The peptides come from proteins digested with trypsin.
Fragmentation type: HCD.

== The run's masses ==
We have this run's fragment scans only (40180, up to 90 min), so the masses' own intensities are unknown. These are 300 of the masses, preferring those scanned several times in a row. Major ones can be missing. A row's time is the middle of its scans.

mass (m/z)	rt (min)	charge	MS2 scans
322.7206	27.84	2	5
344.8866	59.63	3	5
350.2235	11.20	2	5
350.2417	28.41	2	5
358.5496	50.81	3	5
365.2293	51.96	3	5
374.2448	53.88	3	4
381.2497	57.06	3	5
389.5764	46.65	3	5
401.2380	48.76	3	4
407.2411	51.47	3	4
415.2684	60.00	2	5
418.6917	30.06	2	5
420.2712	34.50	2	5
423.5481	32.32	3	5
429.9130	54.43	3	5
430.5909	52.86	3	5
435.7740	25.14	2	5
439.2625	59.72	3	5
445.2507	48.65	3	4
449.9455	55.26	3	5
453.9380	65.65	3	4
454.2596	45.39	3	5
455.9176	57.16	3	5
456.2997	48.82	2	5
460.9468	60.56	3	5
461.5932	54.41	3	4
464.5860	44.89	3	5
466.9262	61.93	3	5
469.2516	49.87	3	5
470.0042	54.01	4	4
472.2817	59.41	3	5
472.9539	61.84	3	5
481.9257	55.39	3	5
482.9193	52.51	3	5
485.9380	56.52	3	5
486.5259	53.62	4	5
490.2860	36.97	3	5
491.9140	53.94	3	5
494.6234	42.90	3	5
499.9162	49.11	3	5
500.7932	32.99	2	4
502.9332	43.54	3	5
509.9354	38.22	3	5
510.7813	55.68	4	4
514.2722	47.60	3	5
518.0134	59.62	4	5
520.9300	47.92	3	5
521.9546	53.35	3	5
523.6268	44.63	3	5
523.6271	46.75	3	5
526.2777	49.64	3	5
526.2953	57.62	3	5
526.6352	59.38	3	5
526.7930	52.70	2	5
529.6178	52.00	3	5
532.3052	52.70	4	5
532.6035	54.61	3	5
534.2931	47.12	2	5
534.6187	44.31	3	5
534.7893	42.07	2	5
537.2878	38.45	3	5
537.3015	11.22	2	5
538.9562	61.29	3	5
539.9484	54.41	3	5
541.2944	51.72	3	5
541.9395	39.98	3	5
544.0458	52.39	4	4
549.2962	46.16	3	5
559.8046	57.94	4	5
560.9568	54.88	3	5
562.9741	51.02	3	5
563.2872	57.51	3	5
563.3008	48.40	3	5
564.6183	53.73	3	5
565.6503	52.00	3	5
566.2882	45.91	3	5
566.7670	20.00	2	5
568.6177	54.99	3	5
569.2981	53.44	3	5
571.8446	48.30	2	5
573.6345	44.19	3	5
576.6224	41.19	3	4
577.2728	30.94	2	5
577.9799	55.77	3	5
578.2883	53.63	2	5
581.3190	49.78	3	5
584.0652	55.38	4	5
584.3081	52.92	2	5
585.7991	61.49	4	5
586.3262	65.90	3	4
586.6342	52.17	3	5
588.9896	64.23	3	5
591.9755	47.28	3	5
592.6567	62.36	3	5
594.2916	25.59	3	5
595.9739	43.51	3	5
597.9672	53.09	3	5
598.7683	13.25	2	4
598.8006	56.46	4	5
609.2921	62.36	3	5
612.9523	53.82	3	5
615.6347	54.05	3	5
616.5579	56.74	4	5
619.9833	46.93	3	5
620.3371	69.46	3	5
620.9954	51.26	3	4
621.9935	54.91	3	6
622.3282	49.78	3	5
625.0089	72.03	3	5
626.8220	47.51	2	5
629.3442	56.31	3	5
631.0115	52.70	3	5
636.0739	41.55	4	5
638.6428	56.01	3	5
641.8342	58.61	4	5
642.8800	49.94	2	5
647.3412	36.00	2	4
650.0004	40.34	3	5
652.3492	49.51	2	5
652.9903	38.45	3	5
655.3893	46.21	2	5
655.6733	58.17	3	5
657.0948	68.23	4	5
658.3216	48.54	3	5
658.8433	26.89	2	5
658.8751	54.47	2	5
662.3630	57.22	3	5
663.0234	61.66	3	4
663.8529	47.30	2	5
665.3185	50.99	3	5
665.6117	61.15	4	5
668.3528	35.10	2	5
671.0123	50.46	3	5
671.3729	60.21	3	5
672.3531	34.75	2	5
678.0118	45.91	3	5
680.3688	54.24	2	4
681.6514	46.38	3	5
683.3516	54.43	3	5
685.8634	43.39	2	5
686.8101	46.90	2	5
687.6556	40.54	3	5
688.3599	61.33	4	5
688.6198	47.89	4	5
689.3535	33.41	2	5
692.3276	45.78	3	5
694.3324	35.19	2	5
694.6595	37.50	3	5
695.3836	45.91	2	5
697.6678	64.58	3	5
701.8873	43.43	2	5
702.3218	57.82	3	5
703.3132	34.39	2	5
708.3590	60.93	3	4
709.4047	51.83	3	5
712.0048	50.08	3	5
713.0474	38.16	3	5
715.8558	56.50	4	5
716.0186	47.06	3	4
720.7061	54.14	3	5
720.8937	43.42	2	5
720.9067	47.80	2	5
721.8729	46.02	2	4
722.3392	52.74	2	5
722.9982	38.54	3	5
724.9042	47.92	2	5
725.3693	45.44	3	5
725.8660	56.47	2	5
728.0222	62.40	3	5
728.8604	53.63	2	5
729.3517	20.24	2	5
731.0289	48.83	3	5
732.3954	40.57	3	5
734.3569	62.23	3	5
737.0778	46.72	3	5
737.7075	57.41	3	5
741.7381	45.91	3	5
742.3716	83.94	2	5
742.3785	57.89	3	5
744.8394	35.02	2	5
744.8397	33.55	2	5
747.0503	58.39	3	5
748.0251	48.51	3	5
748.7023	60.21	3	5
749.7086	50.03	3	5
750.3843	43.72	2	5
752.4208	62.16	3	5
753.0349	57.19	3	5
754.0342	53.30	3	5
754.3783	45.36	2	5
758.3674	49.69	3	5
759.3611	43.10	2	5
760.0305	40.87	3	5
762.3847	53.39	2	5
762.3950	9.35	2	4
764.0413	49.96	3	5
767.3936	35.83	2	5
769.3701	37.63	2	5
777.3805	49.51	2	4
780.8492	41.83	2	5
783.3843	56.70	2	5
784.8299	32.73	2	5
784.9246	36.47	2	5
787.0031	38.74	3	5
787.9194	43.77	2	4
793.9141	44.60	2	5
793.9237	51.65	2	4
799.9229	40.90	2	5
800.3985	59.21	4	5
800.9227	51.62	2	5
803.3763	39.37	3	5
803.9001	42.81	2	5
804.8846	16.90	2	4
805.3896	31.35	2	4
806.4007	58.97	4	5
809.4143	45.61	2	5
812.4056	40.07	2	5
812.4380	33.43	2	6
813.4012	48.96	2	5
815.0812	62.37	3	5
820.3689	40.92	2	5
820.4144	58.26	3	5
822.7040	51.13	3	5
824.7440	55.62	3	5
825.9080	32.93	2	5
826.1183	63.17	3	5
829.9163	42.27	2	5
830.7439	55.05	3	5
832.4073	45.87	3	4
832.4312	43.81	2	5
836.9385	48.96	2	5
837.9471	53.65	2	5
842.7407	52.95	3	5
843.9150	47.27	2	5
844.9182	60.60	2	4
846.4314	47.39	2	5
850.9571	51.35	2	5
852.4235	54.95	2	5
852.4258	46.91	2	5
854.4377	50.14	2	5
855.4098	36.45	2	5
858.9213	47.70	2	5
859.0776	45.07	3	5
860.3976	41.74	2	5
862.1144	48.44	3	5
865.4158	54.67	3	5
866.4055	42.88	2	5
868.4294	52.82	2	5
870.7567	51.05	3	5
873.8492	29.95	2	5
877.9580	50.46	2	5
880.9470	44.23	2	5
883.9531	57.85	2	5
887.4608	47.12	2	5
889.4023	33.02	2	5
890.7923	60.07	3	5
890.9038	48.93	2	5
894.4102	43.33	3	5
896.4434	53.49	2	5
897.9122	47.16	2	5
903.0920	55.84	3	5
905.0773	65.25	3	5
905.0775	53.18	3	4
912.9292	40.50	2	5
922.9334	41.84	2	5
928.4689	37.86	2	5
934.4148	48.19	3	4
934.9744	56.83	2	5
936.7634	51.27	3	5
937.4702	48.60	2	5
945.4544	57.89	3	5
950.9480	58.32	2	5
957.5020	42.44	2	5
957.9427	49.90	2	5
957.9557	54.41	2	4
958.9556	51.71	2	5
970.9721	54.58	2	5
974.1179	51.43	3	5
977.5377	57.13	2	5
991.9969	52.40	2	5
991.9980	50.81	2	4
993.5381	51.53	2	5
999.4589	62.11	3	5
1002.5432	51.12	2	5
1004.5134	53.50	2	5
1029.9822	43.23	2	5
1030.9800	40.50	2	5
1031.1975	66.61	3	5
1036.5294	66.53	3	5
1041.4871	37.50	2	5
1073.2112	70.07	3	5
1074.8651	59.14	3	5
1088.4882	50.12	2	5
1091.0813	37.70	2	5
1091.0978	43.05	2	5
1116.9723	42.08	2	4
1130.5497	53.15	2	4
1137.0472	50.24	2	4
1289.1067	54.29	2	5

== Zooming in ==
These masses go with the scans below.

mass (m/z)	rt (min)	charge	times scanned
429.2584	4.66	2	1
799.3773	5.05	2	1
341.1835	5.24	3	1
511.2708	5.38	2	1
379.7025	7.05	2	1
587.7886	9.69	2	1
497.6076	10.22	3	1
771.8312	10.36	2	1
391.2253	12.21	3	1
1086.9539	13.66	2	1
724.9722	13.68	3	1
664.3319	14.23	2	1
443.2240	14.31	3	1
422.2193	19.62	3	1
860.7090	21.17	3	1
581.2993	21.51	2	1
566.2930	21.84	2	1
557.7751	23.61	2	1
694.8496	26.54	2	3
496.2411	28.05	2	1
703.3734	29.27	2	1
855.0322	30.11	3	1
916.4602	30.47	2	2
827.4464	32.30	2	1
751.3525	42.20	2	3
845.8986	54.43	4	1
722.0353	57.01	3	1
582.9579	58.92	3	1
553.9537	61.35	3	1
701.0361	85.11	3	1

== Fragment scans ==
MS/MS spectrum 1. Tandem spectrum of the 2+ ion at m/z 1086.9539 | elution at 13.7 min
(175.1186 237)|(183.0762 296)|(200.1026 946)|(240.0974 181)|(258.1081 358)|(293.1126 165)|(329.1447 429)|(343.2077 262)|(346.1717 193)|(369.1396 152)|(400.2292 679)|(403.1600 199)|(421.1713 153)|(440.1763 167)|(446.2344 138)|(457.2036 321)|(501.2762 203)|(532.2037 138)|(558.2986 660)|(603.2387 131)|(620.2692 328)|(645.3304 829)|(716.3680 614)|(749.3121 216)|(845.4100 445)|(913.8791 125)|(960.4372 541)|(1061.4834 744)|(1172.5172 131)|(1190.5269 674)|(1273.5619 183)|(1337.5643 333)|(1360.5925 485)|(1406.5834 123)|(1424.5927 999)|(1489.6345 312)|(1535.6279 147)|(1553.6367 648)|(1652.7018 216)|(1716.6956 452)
Assigned peaks: y1 at 175.1186; y3 at 343.2077; y4 at 400.2292; y5 at 501.2762; y6 at 558.2986; y7 at 645.3304; y8 at 716.3680; y9 at 845.4100; y10 at 960.4372; y11 at 1061.4834; y12 at 1190.5269; y13 at 1337.5643; y14 at 1424.5927; y15 at 1553.6367; y16 at 1716.6956; b2 at 200.1026; b3 at 329.1447; b4 at 457.2036; b5 at 620.2692; b6 at 749.3121; y12-H2O at 1172.5172; y13-CH4SO at 1273.5619; y14-CH4SO at 1360.5925; y14-H2O at 1406.5834; y15-CH4SO at 1489.6345; y15-H2O at 1535.6279; y16-CH4SO at 1652.7018; y17-H2O²⁺ at 913.8791; b2-NH3 at 183.0762; b4-NH3 at 440.1763; b5-NH3 at 603.2387; int. QE-H2O at 240.0974; int. QE at 258.1081; int. YE at 293.1126; int. EQY-H2O at 403.1600; int. EQY at 421.1713
Candidates, best first:
1. AQEQYESM(+15.99)ETDEASGTGPAR | firm, 99%

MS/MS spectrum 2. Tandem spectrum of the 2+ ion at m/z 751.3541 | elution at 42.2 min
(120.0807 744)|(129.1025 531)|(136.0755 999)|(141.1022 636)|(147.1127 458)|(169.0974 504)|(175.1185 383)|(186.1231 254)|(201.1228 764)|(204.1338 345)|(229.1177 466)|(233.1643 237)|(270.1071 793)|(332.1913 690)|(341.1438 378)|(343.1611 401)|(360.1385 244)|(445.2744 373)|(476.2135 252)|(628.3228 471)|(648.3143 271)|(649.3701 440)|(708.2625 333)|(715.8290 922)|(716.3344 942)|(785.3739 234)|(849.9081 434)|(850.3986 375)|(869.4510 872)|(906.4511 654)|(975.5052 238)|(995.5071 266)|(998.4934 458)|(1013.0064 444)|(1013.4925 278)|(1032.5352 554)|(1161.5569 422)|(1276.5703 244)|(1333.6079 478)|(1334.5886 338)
Assigned peaks: y1 at 147.1127; y2 at 204.1338; y4 at 332.1913; y5 at 445.2744; y7 at 649.3701; y9 at 869.4510; y10 at 998.4934; y11 at 1161.5569; y12 at 1276.5703; y13 at 1333.6079; y14²⁺ at 715.8290; b2 at 169.0974; b4 at 341.1438; y1-H2O at 129.1025; y2-H2O at 186.1231; a2 at 141.1022; int. PGD at 270.1071; immonium F at 120.0807; immonium Y at 136.0755; y14²⁺+i at 716.3344
Candidates, best first:
1. APGDYEGYGFLGAGK | firm, 99%

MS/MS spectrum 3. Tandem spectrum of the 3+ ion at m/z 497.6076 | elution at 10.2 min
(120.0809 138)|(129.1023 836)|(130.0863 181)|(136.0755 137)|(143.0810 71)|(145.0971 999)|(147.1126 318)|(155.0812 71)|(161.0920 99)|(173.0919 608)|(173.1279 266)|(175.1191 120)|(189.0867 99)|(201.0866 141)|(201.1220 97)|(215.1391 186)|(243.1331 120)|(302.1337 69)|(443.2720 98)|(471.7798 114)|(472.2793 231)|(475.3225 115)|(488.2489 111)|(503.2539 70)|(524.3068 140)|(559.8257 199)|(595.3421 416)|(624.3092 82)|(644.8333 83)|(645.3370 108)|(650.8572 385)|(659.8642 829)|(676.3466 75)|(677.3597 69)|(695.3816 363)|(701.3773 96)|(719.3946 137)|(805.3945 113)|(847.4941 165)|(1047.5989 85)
Assigned peaks: y1 at 147.1126; y4 at 475.3225; y6 at 719.3946; y7 at 847.4941; y9 at 1047.5989; y9²⁺ at 524.3068; y10²⁺ at 559.8257; y11²⁺ at 595.3421; y12²⁺ at 659.8642; y13²⁺ at 695.3816; b2 at 173.0919; b3 at 302.1337; y1-H2O at 129.1023; y1-NH3 at 130.0863; y6-H2O at 701.3773; y8-H2O²⁺ at 471.7798; y8-NH3²⁺ at 472.2793; y12-H2O²⁺ at 650.8572; b2-H2O at 155.0812; a2 at 145.0971; int. AA at 143.0810; int. SL-CO at 173.1279; int. AE at 201.0866; int. SL at 201.1220
Candidates, best first:
1. TAEAASLKEDLSKK | firm, 99%

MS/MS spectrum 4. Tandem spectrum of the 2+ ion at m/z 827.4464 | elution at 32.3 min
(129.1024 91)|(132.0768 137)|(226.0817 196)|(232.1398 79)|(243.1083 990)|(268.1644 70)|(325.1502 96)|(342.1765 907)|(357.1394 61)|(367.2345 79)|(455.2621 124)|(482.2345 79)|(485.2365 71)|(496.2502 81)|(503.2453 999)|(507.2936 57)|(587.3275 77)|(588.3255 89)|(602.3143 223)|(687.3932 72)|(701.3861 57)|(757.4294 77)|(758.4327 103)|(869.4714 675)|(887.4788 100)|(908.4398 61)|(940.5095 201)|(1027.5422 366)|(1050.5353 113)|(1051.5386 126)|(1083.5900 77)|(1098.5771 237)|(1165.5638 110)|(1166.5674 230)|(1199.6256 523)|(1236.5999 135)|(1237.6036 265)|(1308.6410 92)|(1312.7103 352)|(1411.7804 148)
Assigned peaks: y5 at 503.2453; y6 at 602.3143; y7 at 701.3861; y9 at 869.4714; y10 at 940.5095; y11 at 1027.5422; y12 at 1098.5771; y13 at 1199.6256; y14 at 1312.7103; y15 at 1411.7804; b2 at 243.1083; b3 at 342.1765; b4 at 455.2621; y1-H2O at 129.1024; y5-H2O at 485.2365; b2-NH3 at 226.0817; b3-NH3 at 325.1502; int. PAV at 268.1644; int. PSGD at 357.1394; int. PAVV at 367.2345
Candidates, best first:
1. NQVITASAPAVVPSGDK | firm, 99%

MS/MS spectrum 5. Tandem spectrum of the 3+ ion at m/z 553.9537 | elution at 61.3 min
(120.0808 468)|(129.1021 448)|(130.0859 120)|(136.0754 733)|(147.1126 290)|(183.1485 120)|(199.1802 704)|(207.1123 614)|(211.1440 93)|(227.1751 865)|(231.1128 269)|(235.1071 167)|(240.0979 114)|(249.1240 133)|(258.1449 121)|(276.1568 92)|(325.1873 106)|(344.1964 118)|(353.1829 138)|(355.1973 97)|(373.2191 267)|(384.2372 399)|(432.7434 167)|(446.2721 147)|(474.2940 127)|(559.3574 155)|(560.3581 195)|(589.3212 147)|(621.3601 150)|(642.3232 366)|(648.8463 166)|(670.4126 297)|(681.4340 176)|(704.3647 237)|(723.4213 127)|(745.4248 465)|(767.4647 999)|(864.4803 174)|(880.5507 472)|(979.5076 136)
Assigned peaks: y1 at 147.1126; y2 at 276.1568; y4 at 474.2940; y5 at 589.3212; y7 at 864.4803; y7²⁺ at 432.7434; y8 at 979.5076; y11²⁺ at 648.8463; b2 at 235.1071; y1-H2O at 129.1021; y1-NH3 at 130.0859; y2-H2O at 258.1449; y12-NH3²⁺ at 704.3647; a2 at 207.1123; immonium F at 120.0808; immonium Y at 136.0754
Candidates, best first:
1. AYQGFLDFKDVVEK with an M+1 precursor | firm, 99%

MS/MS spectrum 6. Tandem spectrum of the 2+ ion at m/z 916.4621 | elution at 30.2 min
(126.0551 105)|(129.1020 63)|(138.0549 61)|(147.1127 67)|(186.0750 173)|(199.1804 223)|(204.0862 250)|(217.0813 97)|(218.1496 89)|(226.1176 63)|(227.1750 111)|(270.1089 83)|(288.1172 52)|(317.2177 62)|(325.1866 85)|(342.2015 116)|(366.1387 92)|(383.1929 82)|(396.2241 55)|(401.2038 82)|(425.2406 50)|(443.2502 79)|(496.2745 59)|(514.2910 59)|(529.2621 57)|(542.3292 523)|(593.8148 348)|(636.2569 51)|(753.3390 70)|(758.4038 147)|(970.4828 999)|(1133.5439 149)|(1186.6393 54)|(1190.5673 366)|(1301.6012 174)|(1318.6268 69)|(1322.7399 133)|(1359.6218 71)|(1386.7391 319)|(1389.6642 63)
Assigned peaks: y1 at 147.1127; y2 at 218.1496; y3 at 317.2177; y5 at 542.3292; y7 at 758.4038; y9 at 970.4828; y10 at 1133.5439; y11 at 1190.5673; y12 at 1318.6268; y13 at 1389.6642; b2 at 227.1750; b3 at 342.2015; b4 at 443.2502; b5 at 514.2910; y1-H2O at 129.1020; y12-NH3 at 1301.6012; b4-H2O at 425.2406; b5-H2O at 496.2745; a2 at 199.1804; int. DT at 217.0813; int. PQ at 226.1176; int. DTA-H2O at 270.1089; int. DTA at 288.1172; int. PQV at 325.1866; int. PQVA at 396.2241; int. IDTA at 401.2038
Candidates, best first:
1. LIDTAQGYPDSEPQVAK | firm, 99%

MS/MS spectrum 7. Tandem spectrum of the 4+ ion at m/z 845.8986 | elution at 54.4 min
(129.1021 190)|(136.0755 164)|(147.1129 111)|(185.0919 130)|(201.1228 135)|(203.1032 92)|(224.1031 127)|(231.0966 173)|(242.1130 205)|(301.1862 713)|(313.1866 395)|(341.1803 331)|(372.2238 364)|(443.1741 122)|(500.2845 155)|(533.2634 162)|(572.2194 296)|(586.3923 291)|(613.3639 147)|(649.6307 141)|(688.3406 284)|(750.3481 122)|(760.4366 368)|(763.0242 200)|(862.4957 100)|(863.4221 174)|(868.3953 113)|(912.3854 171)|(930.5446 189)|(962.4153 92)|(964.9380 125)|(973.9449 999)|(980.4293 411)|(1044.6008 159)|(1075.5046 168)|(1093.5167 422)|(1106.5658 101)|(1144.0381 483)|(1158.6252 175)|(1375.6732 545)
Assigned peaks: y1 at 147.1129; y5 at 586.3923; y7 at 862.4957; y9 at 1106.5658; y12 at 1375.6732; y12²⁺ at 688.3406; y17²⁺ at 973.9449; y17³⁺ at 649.6307; y21²⁺ at 1144.0381; y21³⁺ at 763.0242; b2 at 231.0966; b10 at 980.4293; b11 at 1093.5167; y1-H2O at 129.1021; y17-H2O²⁺ at 964.9380; b10-H2O at 962.4153; b11-H2O at 1075.5046; a2 at 203.1032; int. PS at 185.0919; int. PSG-H2O at 224.1031; int. PSG at 242.1130; int. PSGV at 341.1803; int. PDTE at 443.1741; int. PDTEE at 572.2194; immonium Y at 136.0755
Candidates, best first:
1. TETKEGGYGGLPSGVPDTEEPGDEDFEPTIKK with an M+1 precursor | good, 90%

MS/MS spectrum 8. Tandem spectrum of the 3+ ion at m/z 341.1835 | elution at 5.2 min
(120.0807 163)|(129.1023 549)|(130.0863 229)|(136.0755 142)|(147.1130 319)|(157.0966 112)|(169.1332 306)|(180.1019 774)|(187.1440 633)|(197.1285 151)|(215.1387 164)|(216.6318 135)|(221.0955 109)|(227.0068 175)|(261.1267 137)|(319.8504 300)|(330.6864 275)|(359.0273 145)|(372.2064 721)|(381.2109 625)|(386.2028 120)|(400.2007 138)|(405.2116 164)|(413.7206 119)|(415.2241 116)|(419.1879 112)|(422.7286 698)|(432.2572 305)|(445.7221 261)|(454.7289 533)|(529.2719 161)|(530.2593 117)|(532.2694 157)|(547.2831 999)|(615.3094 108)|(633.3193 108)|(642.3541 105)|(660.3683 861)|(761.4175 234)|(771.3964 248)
Assigned peaks: y3 at 419.1879; y4 at 547.2831; y5 at 660.3683; y5²⁺ at 330.6864; y6 at 761.4175; y6²⁺ at 381.2109; y7²⁺ at 454.7289; b2 at 261.1267; y4-H2O at 529.2719; y4-NH3 at 530.2593; y5-H2O at 642.3541; y6-H2O²⁺ at 372.2064; y7-CH4SO²⁺ at 422.7286; y7-H2O²⁺ at 445.7221; b2-CH4SO at 197.1285; precursor-CH4SO³⁺ at 319.8504; int. TI-CO at 187.1440; int. TI at 215.1387
Candidates, best first:
1. LM(+15.99)TIKDER | firm, 99%

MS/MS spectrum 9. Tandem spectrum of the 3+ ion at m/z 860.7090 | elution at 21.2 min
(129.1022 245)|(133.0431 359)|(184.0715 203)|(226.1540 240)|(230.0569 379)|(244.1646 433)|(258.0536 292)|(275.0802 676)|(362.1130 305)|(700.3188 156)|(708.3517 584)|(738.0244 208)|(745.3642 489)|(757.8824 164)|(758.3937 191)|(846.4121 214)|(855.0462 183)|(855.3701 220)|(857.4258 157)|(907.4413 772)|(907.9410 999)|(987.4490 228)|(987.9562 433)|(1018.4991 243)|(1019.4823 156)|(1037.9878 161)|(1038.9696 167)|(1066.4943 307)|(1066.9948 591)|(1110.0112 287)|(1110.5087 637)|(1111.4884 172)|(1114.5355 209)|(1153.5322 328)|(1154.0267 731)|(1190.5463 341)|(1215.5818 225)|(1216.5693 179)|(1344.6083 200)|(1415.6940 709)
Assigned peaks: y6 at 745.3642; y7 at 846.4121; y9 at 1018.4991; y11 at 1190.5463; y13 at 1415.6940; y13²⁺ at 708.3517; y14²⁺ at 757.8824; y17²⁺ at 907.4413; y18²⁺ at 987.4490; y19²⁺ at 1037.9878; y20²⁺ at 1066.4943; y21²⁺ at 1110.0112; y22²⁺ at 1153.5322; b2 at 275.0802; b3 at 362.1130; b2-NH3 at 258.0536; a1 at 133.0431; precursor-NH3³⁺ at 855.0462; int. PK at 226.1540; y17²⁺+i at 907.9410; y18²⁺+i at 987.9562; y20²⁺+i at 1066.9948; y21²⁺+i at 1110.5087; y22²⁺+i at 1154.0267
Candidates, best first:
1. C(+57.02)NSSGTC(+57.02)PSDVPKGDTATPEC(+57.02)ALR | firm, 99%

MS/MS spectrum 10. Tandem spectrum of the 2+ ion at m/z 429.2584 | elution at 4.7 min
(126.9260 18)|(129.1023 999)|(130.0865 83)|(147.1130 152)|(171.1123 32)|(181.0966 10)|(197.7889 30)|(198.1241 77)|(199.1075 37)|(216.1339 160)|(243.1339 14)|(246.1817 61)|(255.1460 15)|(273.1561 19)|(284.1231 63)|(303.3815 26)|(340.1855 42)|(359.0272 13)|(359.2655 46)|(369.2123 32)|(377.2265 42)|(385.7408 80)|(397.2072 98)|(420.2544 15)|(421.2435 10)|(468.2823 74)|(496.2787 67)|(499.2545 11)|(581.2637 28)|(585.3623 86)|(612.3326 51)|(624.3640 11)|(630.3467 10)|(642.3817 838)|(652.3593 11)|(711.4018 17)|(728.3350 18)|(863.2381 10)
Assigned peaks: y1 at 147.1130; y2 at 246.1817; y3 at 359.2655; y5 at 585.3623; y6 at 642.3817; y7²⁺ at 385.7408; b2 at 216.1339; b3 at 273.1561; b5 at 499.2545; b6 at 612.3326; b7 at 711.4018; y1-H2O at 129.1023; y1-NH3 at 130.0865; y6-H2O at 624.3640; y7-NH3²⁺ at 377.2265; b2-H2O at 198.1241; b2-NH3 at 199.1075; b3-H2O at 255.1460; precursor-H2O²⁺ at 420.2544; int. EL at 243.1339; int. GPE at 284.1231; int. PEL at 340.1855; int. GPEL at 397.2072
Candidates, best first:
1. SKGPELVK | firm, 99%

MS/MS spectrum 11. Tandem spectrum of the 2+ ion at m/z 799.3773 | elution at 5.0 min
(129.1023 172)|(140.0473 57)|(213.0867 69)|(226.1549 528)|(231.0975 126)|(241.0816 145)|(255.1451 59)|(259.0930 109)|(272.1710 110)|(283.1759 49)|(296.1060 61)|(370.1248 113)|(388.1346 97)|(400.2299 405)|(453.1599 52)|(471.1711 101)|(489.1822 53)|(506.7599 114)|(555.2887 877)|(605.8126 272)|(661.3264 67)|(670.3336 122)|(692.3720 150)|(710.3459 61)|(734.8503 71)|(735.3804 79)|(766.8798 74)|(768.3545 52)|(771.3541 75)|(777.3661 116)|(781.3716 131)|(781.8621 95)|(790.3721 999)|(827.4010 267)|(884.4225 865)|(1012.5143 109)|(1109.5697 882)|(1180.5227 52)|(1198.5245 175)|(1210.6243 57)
Assigned peaks: y2 at 272.1710; y3 at 400.2299; y7 at 827.4010; y8 at 884.4225; y9 at 1012.5143; y9²⁺ at 506.7599; y10 at 1109.5697; y10²⁺ at 555.2887; y11 at 1210.6243; y11²⁺ at 605.8126; y12²⁺ at 670.3336; y13²⁺ at 734.8503; b2 at 259.0930; b3 at 388.1346; b4 at 489.1822; b7 at 771.3541; b11 at 1198.5245; y2-NH3 at 255.1451; y12-H2O²⁺ at 661.3264; b2-H2O at 241.0816; b3-H2O at 370.1248; b4-H2O at 471.1711; a2 at 231.0975; precursor-H2O²⁺ at 790.3721; int. PK at 226.1549; int. PKG at 283.1759
Candidates, best first:
1. EEETPKGPTNDQPR | firm, 99%

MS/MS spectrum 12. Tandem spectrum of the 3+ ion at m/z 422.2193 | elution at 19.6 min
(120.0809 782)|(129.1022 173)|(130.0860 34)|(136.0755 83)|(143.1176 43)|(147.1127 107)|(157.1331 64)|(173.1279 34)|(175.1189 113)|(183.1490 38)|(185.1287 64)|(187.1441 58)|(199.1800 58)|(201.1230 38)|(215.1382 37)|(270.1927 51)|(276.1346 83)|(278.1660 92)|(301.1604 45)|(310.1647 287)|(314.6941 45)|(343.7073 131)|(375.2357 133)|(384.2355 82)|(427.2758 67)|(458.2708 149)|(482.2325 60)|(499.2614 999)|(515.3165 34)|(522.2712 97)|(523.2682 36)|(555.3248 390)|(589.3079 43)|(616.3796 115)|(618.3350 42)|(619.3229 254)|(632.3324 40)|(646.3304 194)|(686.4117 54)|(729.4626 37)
Assigned peaks: y1 at 175.1189; y3 at 375.2357; y4 at 522.2712; y5 at 619.3229; y5²⁺ at 310.1647; b2 at 270.1927; b3 at 384.2355; b4 at 499.2614; b5 at 646.3304; y4-CH4SO at 458.2708; y5-CH4SO at 555.3248; y5-CH4SO²⁺ at 278.1660; y5-H2O²⁺ at 301.1604; b4-NH3 at 482.2325; a5 at 618.3350; int. TV-CO at 173.1279; int. TV at 201.1230; immonium F at 120.0809
Candidates, best first:
1. RLNDFPM(+15.99)TVR | firm, 99%

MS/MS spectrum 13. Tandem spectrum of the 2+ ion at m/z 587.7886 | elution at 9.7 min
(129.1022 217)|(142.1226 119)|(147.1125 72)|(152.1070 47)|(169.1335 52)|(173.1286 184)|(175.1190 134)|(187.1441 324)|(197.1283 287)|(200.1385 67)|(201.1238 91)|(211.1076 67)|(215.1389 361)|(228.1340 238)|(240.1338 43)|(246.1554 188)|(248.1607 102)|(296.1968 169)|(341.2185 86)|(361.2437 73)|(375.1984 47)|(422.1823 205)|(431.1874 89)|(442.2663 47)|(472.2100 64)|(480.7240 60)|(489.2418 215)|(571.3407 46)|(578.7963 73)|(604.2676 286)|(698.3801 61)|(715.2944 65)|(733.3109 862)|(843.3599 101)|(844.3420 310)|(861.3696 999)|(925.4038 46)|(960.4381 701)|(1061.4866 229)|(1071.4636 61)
Assigned peaks: y1 at 175.1190; y4 at 489.2418; y6 at 733.3109; y8 at 960.4381; y8²⁺ at 480.7240; y9 at 1061.4866; b2 at 215.1389; b4 at 442.2663; y4-NH3 at 472.2100; y6-H2O at 715.2944; b2-H2O at 197.1283; a2 at 187.1441; int. NL-CO at 200.1385; int. NL at 228.1340
Candidates, best first:
1. LTNLDEEGQR | good, 95%

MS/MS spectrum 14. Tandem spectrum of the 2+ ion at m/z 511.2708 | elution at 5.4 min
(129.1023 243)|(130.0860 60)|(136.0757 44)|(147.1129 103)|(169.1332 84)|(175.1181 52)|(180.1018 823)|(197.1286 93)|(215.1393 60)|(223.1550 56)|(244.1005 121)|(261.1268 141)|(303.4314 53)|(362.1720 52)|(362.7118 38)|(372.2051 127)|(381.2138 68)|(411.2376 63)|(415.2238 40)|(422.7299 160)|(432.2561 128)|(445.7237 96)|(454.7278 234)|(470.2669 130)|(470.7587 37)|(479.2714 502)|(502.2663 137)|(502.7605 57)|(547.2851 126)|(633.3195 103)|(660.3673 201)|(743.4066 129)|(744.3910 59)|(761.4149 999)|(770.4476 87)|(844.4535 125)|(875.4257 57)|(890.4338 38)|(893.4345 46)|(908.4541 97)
The same neutral mass as scan 8, in a different charge state and at about the same time. The peaks in common include scan 8's b2, y4, y5, y6, y6²⁺ and y7²⁺.
Assigned peaks: y1 at 175.1181; y4 at 547.2851; y5 at 660.3673; y6 at 761.4149; y6²⁺ at 381.2138; y7 at 908.4541; y7²⁺ at 454.7278; b2 at 261.1268; b3 at 362.1720; y6-H2O at 743.4066; y6-NH3 at 744.3910; y6-H2O²⁺ at 372.2051; y7-CH4SO at 844.4535; y7-H2O at 890.4338; y7-CH4SO²⁺ at 422.7299; y7-H2O²⁺ at 445.7237; b2-CH4SO at 197.1286; precursor-CH4SO²⁺ at 479.2714; precursor-H2O²⁺ at 502.2663; precursor-NH3²⁺ at 502.7605; int. TI at 215.1393
Candidates, best first:
1. LM(+15.99)TIKDER | good, 95%

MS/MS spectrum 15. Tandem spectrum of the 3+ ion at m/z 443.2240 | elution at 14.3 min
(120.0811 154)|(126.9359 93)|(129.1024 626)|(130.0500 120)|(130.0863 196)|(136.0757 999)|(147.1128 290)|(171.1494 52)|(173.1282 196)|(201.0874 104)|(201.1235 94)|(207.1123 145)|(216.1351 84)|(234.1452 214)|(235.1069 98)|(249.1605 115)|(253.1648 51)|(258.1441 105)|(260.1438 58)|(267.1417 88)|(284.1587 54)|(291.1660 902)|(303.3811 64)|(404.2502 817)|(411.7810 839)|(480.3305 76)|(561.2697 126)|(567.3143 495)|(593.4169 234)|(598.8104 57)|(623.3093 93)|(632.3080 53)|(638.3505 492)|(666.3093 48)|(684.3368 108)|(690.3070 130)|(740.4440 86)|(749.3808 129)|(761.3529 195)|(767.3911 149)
Assigned peaks: y1 at 147.1128; y2 at 234.1452; y3 at 291.1660; y4 at 404.2502; y5 at 567.3143; y5²⁺ at 284.1587; y6 at 638.3505; y7 at 767.3911; y11²⁺ at 598.8104; b2 at 260.1438; b5 at 561.2697; b6 at 690.3070; b7 at 761.3529; y1-H2O at 129.1024; y1-NH3 at 130.0863; y2-H2O at 216.1351; y7-H2O at 749.3808; int. AE at 201.0874; int. AY-CO at 207.1123; int. AY at 235.1069; int. KE at 258.1441; immonium Y at 136.0757
Candidates, best first:
1. MKETAEAYLGSK | firm, 99%

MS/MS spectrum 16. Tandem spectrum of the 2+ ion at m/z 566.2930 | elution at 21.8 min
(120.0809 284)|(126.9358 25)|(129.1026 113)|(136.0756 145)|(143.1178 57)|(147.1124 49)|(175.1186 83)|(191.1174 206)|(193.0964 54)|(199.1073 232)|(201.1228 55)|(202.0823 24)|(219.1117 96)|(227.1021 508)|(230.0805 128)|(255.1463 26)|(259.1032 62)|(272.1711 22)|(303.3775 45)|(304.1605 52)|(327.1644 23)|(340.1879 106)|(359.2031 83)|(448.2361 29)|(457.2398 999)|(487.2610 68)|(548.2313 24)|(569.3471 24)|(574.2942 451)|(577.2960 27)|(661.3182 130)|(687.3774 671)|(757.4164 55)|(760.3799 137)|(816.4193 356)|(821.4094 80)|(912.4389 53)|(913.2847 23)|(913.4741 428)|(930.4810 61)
Assigned peaks: y1 at 175.1186; y2 at 272.1711; y3 at 359.2031; y4 at 487.2610; y5 at 574.2942; y6 at 687.3774; y7 at 816.4193; y8 at 913.4741; y8²⁺ at 457.2398; b2 at 219.1117; y2-NH3 at 255.1463; y8-H2O²⁺ at 448.2361; a2 at 191.1174; int. PE-CO at 199.1073; int. IS at 201.1228; int. PE at 227.1021; int. PEI at 340.1879; immonium F at 120.0809
Candidates, best first:
1. FAPEISQSPR | firm, 99%

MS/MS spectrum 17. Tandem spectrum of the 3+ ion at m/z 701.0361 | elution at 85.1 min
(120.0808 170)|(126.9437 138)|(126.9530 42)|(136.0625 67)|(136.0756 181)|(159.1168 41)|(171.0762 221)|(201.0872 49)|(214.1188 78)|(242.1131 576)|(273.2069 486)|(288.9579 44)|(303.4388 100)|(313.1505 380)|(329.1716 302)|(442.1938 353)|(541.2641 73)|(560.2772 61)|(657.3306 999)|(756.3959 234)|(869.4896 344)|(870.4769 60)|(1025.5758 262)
Assigned peaks: y6 at 560.2772; y7 at 657.3306; y7²⁺ at 329.1716; y8 at 756.3959; y9 at 869.4896; y11 at 1025.5758; b2 at 171.0762; b3 at 242.1131; b4 at 313.1505; b5 at 442.1938; b6 at 541.2641; a3 at 214.1188; int. AE at 201.0872; immonium F at 120.0808
Candidates, best first:
1. (+42.01)-AGAAEVSSFTLGVLVPGAEAGR | good, 90%

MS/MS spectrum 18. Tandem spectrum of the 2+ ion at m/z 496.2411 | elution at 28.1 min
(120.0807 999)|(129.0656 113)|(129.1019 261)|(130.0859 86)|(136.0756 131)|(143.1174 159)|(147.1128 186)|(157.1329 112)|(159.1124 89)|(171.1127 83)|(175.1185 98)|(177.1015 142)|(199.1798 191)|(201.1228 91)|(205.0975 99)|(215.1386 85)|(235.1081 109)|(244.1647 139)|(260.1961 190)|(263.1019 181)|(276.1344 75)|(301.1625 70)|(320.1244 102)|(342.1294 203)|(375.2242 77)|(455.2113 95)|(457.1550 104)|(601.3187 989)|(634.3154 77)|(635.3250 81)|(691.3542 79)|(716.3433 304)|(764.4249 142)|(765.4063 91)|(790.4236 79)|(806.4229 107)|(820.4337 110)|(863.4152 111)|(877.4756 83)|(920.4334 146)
Assigned peaks: y1 at 147.1128; y2 at 260.1961; y3 at 375.2242; y5 at 601.3187; y5²⁺ at 301.1625; y6 at 716.3433; y7 at 863.4152; y8 at 920.4334; b2 at 129.0656; b3 at 276.1344; y1-H2O at 129.1019; y1-NH3 at 130.0859; int. GF-CO at 177.1015; int. GF at 205.0975; int. FD-CO at 235.1081; int. FD at 263.1019; int. GFD at 320.1244; int. DPE at 342.1294; int. PEDI at 455.2113; int. DPED at 457.1550; immonium F at 120.0807
Candidates, best first:
1. AGFDPEDIK | firm, 99%

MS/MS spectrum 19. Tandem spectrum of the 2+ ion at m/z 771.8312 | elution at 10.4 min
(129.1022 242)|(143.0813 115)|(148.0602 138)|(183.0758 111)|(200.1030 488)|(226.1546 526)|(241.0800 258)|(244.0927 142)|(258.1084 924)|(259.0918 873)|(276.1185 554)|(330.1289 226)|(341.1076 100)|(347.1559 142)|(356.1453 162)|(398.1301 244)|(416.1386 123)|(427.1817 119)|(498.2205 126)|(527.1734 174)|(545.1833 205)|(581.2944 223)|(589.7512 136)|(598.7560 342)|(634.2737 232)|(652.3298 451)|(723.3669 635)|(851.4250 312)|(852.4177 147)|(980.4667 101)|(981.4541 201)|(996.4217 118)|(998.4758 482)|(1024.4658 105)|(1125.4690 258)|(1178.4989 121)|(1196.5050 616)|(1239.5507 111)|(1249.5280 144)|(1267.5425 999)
Assigned peaks: y1 at 148.0602; y2 at 276.1185; y3 at 347.1559; y9 at 998.4758; b5 at 416.1386; b6 at 545.1833; b10 at 996.4217; b11 at 1125.4690; b12 at 1196.5050; b12²⁺ at 598.7560; b13 at 1267.5425; b13²⁺ at 634.2737; y2-H2O at 258.1084; y2-NH3 at 259.0918; y3-NH3 at 330.1289; y9-H2O at 980.4667; y9-NH3 at 981.4541; b5-H2O at 398.1301; b6-H2O at 527.1734; b12-H2O at 1178.4989; b12-H2O²⁺ at 589.7512; b13-H2O at 1249.5280; a13 at 1239.5507; int. AA at 143.0813; int. AQ at 200.1030; int. PK at 226.1546; int. GGE at 244.0927; int. EEP at 356.1453; int. PEEA at 427.1817; int. PEEAA at 498.2205; int. PKPEE at 581.2944; int. PKPEEA at 652.3298
Candidates, best first:
1. GDGGEEPKPEEAAQE | firm, 99%

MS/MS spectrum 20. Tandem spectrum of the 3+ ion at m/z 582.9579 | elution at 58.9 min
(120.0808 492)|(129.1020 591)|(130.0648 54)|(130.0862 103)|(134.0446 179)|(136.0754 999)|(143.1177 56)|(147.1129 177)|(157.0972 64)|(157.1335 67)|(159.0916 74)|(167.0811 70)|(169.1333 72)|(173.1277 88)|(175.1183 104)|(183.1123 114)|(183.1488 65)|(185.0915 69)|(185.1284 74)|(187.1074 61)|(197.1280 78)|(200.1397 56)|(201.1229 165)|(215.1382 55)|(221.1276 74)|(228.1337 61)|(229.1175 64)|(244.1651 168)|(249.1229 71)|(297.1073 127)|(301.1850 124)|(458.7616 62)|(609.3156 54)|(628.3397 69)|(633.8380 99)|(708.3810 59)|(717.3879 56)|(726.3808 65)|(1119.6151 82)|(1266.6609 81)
Assigned peaks: y1 at 134.0446; y2 at 297.1073; b11 at 1266.6609; b11²⁺ at 633.8380; immonium F at 120.0808; immonium Y at 136.0754
Candidates, best first:
1. KLTGKDVTFEFPSYD | good, 90%

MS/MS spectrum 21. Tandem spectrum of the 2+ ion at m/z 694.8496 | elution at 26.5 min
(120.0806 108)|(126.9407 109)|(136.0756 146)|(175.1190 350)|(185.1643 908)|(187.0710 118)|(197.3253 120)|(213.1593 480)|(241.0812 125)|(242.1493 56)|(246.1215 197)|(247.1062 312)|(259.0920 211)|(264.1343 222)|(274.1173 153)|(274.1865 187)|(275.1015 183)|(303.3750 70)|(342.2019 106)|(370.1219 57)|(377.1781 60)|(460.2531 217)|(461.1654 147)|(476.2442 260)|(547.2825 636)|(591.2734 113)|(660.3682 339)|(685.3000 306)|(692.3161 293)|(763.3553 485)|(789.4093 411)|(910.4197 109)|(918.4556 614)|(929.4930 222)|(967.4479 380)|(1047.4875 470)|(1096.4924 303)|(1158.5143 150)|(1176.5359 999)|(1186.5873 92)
Assigned peaks: y1 at 175.1190; y2 at 274.1865; y4 at 460.2531; y5 at 547.2825; y6 at 660.3682; y7 at 789.4093; y8 at 918.4556; y9 at 1047.4875; y10 at 1176.5359; b2 at 213.1593; b3 at 342.2019; y10-H2O at 1158.5143; a2 at 185.1643; int. GE at 187.0710; int. EE-H2O at 241.0812; int. EE at 259.0920
Candidates, best first:
1. LVEEEEISGEVR | firm, 99%
Probable co-eluting peptide: QYEGFATDVSDR [z=2] - y3 at 377.1781; y4 at 476.2442; y5 at 591.2734; y6 at 692.3161; y7 at 763.3553; y8 at 910.4197; y9 at 967.4479; y10 at 1096.4924

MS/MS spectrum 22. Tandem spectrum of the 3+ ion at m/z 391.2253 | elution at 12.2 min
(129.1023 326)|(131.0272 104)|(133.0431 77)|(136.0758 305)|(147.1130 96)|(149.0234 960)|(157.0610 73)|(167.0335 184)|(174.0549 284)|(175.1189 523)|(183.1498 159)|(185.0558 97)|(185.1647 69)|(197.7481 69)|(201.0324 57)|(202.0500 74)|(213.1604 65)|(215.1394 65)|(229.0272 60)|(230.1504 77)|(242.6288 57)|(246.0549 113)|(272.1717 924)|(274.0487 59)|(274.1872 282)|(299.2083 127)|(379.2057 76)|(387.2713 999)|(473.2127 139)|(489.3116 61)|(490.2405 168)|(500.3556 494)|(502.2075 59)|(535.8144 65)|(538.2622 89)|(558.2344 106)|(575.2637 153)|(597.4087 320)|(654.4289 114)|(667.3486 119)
Assigned peaks: y1 at 175.1189; y2 at 274.1872; y3 at 387.2713; y4 at 500.3556; y5 at 597.4087; y5²⁺ at 299.2083; y6 at 654.4289; y9²⁺ at 535.8144; b2 at 230.1504; b5 at 575.2637; b5-NH3 at 558.2344; immonium C(cam) at 133.0431
Candidates, best first:
1. TKQC(+57.02)GPILVR | firm, 99%

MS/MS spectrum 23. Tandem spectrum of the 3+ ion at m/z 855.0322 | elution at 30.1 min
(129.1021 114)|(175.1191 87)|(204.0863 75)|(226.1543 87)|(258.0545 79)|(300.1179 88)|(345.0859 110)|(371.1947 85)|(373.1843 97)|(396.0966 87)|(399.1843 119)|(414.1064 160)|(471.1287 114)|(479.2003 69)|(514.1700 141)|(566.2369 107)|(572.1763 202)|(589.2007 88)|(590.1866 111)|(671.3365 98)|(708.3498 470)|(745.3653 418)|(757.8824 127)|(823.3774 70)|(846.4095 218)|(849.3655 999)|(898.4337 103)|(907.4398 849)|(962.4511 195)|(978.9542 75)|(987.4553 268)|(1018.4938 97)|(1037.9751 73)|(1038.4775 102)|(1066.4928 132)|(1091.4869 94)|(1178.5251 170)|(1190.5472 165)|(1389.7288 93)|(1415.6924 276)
Relative to scan 9, the neutral mass is about 17.03 Da lighter. Shared peaks include that scan's y11, y13, y13²⁺, y14²⁺, y17²⁺, y18²⁺, y19²⁺ and y20²⁺. Shifted by that mass: that scan's b2 to 258.0545, b3 to 345.0859.
Assigned peaks: y1 at 175.1191; y6 at 745.3653; y6²⁺ at 373.1843; y7 at 846.4095; y9 at 1018.4938; y11 at 1190.5472; y13 at 1415.6924; y13²⁺ at 708.3498; y14²⁺ at 757.8824; y17²⁺ at 907.4398; y18²⁺ at 987.4553; y19²⁺ at 1037.9751; y20²⁺ at 1066.4928; b2 at 258.0545; b3 at 345.0859; b6 at 590.1866; y17-H2O²⁺ at 898.4337; y18-NH3²⁺ at 978.9542; b4-H2O at 414.1064; b5-H2O at 471.1287; b6-H2O at 572.1763; precursor-NH3³⁺ at 849.3655; int. PK at 226.1543; int. PSD at 300.1179; int. TATP at 371.1947; int. PSDV at 399.1843; y19²⁺+i at 1038.4775
Candidates, best first:
1. C(+57.02)N(-17.03)SSGTC(+57.02)PSDVPKGDTATPEC(+57.02)ALR | fair, 75%
2. another sequence or form | speculative, 25%

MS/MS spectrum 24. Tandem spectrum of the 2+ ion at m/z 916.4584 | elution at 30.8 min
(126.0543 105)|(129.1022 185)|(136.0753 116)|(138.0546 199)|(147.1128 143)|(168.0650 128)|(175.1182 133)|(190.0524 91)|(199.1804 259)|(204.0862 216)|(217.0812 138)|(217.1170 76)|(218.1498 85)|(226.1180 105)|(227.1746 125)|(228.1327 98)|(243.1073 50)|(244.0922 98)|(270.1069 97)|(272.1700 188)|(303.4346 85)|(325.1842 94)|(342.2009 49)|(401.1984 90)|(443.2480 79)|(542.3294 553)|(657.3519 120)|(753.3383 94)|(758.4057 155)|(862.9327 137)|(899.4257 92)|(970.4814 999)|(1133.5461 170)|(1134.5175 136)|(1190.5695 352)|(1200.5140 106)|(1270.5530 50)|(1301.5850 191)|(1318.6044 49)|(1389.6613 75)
Same precursor as scan 6. The peaks in common include that scan's y1, y2, y5, y7, y9, y10, y11 and y13.
Assigned peaks: y1 at 147.1128; y2 at 218.1498; y5 at 542.3294; y7 at 758.4057; y9 at 970.4814; y10 at 1133.5461; y11 at 1190.5695; y13 at 1389.6613; b2 at 227.1746; b3 at 342.2009; b4 at 443.2480; y1-H2O at 129.1022; y12-NH3 at 1301.5850; a2 at 199.1804; int. DT at 217.0812; int. PQ at 226.1180; int. QV at 228.1327; int. PQV at 325.1842; immonium Y at 136.0753
Candidates, best first:
1. LIDTAQGYPDSEPQVAK | firm, 99%

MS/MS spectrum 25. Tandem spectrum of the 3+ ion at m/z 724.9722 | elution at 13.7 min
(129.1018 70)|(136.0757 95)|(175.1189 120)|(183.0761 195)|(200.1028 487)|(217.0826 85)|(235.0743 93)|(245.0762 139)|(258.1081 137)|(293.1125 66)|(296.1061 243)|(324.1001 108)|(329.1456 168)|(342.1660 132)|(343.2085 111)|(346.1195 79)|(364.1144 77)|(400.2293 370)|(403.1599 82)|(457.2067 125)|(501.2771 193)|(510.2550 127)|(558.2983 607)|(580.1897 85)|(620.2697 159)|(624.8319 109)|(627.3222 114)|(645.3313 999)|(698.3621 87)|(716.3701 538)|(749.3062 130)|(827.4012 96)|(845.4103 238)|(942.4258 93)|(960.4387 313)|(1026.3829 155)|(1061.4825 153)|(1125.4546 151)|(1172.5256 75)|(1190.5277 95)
The same neutral mass as scan 1, in a different charge state and at about the same time. Shared peaks include that scan's y5, y6, y7, y8, y9, y10, y11 and y12.
Assigned peaks: y1 at 175.1189; y3 at 343.2085; y4 at 400.2293; y5 at 501.2771; y6 at 558.2983; y7 at 645.3313; y8 at 716.3701; y9 at 845.4103; y10 at 960.4387; y11 at 1061.4825; y12 at 1190.5277; b2 at 200.1028; b3 at 329.1456; b4 at 457.2067; b5 at 620.2697; b6 at 749.3062; y7-H2O at 627.3222; y8-H2O at 698.3621; y9-H2O at 827.4012; y10-H2O at 942.4258; y12-H2O at 1172.5256; b2-NH3 at 183.0761; int. ES at 217.0826; int. SM(+15.99) at 235.0743; int. DE at 245.0762; int. QE at 258.1081; int. YE at 293.1125; int. ESM(+15.99) at 364.1144; immonium Y at 136.0757
Candidates, best first:
1. AQEQYESM(+15.99)ETDEASGTGPAR | firm, 99%

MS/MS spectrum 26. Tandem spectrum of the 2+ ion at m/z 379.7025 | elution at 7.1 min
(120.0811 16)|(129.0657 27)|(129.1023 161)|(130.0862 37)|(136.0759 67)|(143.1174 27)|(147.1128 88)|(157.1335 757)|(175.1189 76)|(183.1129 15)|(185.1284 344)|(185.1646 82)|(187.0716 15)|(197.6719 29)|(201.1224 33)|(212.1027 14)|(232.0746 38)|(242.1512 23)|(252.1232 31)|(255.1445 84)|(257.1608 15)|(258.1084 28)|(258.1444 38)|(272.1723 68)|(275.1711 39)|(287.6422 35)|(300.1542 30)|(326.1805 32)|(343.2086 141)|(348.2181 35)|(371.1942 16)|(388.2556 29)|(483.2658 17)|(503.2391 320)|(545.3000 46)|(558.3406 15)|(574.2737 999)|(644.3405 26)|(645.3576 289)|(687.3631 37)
Assigned peaks: y1 at 175.1189; y2 at 272.1723; y3 at 343.2086; y4 at 503.2391; y4²⁺ at 252.1232; y5 at 574.2737; y5²⁺ at 287.6422; y6 at 687.3631; b2 at 185.1284; y2-NH3 at 255.1445; y3-NH3 at 326.1805; a2 at 157.1335; int. AC(+57.02) at 232.0746
Candidates, best first:
1. ALAC(+57.02)APR | firm, 99%

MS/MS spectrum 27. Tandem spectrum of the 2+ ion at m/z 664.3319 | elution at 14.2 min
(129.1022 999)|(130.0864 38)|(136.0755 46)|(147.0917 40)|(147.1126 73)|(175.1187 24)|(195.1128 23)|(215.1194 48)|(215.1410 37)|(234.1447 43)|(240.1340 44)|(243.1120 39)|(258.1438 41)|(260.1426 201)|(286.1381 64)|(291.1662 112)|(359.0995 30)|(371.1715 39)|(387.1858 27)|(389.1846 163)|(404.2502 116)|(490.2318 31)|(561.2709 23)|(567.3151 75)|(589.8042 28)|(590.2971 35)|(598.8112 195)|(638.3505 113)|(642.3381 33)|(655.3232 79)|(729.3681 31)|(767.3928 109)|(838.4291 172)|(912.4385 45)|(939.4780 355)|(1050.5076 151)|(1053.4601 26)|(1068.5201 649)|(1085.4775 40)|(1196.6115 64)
Same neutral mass as scan 15, in a different charge state and at about the same time. Shared peaks include scan 15's y1, y2, y3, y4, y5, y6, y7 and y11²⁺.
Assigned peaks: y1 at 147.1126; y2 at 234.1447; y3 at 291.1662; y4 at 404.2502; y5 at 567.3151; y6 at 638.3505; y7 at 767.3928; y8 at 838.4291; y9 at 939.4780; y10 at 1068.5201; y11 at 1196.6115; y11²⁺ at 598.8112; b2 at 260.1426; b3 at 389.1846; b4 at 490.2318; b5 at 561.2709; y1-H2O at 129.1022; y1-NH3 at 130.0864; y10-H2O at 1050.5076; y11-H2O²⁺ at 589.8042; y11-NH3²⁺ at 590.2971; b3-H2O at 371.1715; precursor-H2O²⁺ at 655.3232; int. KE-H2O at 240.1340; int. KE at 258.1438; immonium Y at 136.0755
Candidates, best first:
1. MKETAEAYLGSK | firm, 99%

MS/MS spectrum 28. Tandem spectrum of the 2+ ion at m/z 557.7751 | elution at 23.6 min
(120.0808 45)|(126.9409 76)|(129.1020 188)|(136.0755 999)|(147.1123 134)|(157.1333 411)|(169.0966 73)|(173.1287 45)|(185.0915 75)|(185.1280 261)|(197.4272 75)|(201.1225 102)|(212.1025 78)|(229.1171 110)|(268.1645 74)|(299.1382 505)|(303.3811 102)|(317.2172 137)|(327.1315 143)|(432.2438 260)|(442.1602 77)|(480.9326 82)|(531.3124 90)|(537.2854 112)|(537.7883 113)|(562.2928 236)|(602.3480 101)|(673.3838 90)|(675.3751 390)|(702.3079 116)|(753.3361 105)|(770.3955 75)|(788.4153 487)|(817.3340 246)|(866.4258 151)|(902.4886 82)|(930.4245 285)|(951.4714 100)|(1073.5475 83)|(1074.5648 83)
Assigned peaks: y1 at 147.1123; y3 at 317.2172; y4 at 432.2438; y5 at 531.3124; y6 at 602.3480; y7 at 673.3838; y8 at 788.4153; y9 at 951.4714; b2 at 327.1315; b3 at 442.1602; y1-H2O at 129.1020; y8-H2O at 770.3955; a2 at 299.1382; immonium Y at 136.0755
Candidates, best first:
1. YYDAAVN(+0.98)GIK | firm, 99%

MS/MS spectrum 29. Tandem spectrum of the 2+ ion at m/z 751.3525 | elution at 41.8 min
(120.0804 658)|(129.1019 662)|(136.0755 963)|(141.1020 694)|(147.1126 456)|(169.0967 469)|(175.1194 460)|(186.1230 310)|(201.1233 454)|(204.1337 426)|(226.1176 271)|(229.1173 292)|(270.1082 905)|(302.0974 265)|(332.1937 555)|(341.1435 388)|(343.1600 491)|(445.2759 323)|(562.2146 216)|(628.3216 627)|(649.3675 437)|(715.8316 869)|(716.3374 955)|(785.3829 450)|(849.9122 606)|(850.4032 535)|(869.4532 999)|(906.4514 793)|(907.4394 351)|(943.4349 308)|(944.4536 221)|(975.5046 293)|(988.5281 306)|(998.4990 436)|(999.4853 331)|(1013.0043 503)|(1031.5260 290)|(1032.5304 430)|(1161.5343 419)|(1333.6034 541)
Same precursor as scan 2 and at about the same time. Shared peaks include scan 2's y2, y4, y5, y7, y9, y10, y13 and y14²⁺.
Assigned peaks: y1 at 147.1126; y2 at 204.1337; y4 at 332.1937; y5 at 445.2759; y7 at 649.3675; y9 at 869.4532; y10 at 998.4990; y13 at 1333.6034; y14²⁺ at 715.8316; b2 at 169.0967; b3 at 226.1176; b4 at 341.1435; y1-H2O at 129.1019; y2-H2O at 186.1230; a2 at 141.1020; int. PGD at 270.1082; int. PGDYE at 562.2146; immonium F at 120.0804; immonium Y at 136.0755; y14²⁺+i at 716.3374
Candidates, best first:
1. APGDYEGYGFLGAGK | firm, 99%

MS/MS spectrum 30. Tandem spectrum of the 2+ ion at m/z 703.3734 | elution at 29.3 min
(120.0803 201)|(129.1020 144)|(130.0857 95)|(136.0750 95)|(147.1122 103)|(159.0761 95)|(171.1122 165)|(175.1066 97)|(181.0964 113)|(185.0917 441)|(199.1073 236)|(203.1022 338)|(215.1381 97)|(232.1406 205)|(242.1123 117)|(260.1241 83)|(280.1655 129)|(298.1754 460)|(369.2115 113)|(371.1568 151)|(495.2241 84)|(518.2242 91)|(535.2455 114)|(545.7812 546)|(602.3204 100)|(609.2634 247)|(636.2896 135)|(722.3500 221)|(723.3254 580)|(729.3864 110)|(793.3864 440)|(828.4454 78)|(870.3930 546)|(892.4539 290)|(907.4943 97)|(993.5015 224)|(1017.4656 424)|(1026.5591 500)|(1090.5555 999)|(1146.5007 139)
Assigned peaks: y1 at 147.1122; y4 at 495.2241; y5 at 609.2634; y6 at 722.3500; y7 at 793.3864; y8 at 892.4539; y9 at 993.5015; y10 at 1090.5555; y10²⁺ at 545.7812; y11²⁺ at 602.3204; b2 at 203.1022; y1-H2O at 129.1020; y1-NH3 at 130.0857; y7-CH4SO at 729.3864; y10-CH4SO at 1026.5591; b2-H2O at 185.0917; b3-H2O at 298.1754; a2 at 175.1066; int. VA at 171.1122; int. PT-H2O at 181.0964; int. PT at 199.1073; int. TI at 215.1381; int. PTVA at 369.2115
Candidates, best first:
1. TTIPTVAINSM(+15.99)NK | firm, 99%

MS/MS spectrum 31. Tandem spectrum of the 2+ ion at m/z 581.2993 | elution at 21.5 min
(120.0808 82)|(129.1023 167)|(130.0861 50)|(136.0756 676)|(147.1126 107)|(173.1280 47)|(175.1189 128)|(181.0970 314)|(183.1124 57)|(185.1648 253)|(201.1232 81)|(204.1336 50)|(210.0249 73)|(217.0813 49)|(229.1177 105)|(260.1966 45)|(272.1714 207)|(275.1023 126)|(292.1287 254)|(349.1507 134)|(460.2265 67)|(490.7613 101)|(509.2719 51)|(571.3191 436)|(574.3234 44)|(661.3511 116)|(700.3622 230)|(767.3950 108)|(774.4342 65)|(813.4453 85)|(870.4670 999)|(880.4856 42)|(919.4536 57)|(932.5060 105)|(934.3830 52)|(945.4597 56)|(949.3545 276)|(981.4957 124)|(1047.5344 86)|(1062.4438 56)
Assigned peaks: y1 at 175.1189; y5 at 571.3191; y6 at 700.3622; y7 at 813.4453; y8 at 870.4670; b2 at 292.1287; b3 at 349.1507; y9-NH3 at 981.4957; y9-H2O²⁺ at 490.7613; b2-NH3 at 275.1023; int. VE-CO at 201.1232; int. VE at 229.1177; immonium Y at 136.0756
Candidates, best first:
1. YQGIEPAVER | firm, 99%

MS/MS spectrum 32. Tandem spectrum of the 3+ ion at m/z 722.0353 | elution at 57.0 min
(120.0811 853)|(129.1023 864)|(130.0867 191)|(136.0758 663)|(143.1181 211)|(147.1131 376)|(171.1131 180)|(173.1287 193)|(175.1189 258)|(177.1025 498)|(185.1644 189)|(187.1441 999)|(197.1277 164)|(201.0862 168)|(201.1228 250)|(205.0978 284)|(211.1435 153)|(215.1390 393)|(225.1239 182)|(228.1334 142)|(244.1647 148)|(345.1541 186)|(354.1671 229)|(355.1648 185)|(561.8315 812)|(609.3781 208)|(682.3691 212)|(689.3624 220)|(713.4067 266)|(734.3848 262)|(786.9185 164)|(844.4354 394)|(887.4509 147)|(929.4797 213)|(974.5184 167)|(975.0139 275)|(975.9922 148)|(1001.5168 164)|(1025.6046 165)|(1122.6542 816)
Assigned peaks: y1 at 147.1131; y4²⁺ at 244.1647; y9 at 1025.6046; y10 at 1122.6542; y10²⁺ at 561.8315; y14²⁺ at 786.9185; y15²⁺ at 844.4354; y17²⁺ at 929.4797; b2 at 205.0978; y1-H2O at 129.1023; y1-NH3 at 130.0867; b4-H2O at 345.1541; a2 at 177.1025; int. GI-CO at 143.1181; int. GI at 171.1131; int. LN at 228.1334; immonium F at 120.0811; immonium Y at 136.0758
Candidates, best first:
1. GFTGIDSAYEPPSKPELNLK with an M+1 precursor | good, 90%

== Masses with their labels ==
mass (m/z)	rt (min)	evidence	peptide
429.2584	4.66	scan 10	SKGPELVK
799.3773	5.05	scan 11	EEETPKGPTNDQPR
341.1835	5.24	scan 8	LM(+15.99)TIKDER
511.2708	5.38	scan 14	LM(+15.99)TIKDER
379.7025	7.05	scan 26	ALAC(+57.02)APR
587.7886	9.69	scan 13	LTNLDEEGQR
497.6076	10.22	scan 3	TAEAASLKEDLSKK
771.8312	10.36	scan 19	GDGGEEPKPEEAAQE
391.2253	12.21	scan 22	TKQC(+57.02)GPILVR
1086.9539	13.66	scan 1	AQEQYESM(+15.99)ETDEASGTGPAR
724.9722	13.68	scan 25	AQEQYESM(+15.99)ETDEASGTGPAR
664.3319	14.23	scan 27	MKETAEAYLGSK
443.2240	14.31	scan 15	MKETAEAYLGSK
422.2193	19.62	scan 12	RLNDFPM(+15.99)TVR
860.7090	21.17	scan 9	C(+57.02)NSSGTC(+57.02)PSDVPKGDTATPEC(+57.02)ALR
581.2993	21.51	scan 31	YQGIEPAVER
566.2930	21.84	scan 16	FAPEISQSPR
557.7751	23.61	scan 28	YYDAAVN(+0.98)GIK
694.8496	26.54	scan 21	LVEEEEISGEVR
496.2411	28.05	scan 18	AGFDPEDIK
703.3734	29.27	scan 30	TTIPTVAINSM(+15.99)NK
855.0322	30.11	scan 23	C(+57.02)N(-17.03)SSGTC(+57.02)PSDVPKGDTATPEC(+57.02)ALR (uncertain)
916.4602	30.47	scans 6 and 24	LIDTAQGYPDSEPQVAK
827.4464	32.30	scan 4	NQVITASAPAVVPSGDK
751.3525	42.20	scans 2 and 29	APGDYEGYGFLGAGK
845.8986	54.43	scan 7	TETKEGGYGGLPSGVPDTEEPGDEDFEPTIKK with an M+1 precursor
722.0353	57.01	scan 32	GFTGIDSAYEPPSKPELNLK with an M+1 precursor
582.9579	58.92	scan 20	KLTGKDVTFEFPSYD
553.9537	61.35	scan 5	AYQGFLDFKDVVEK with an M+1 precursor
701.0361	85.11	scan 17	(+42.01)-AGAAEVSSFTLGVLVPGAEAGR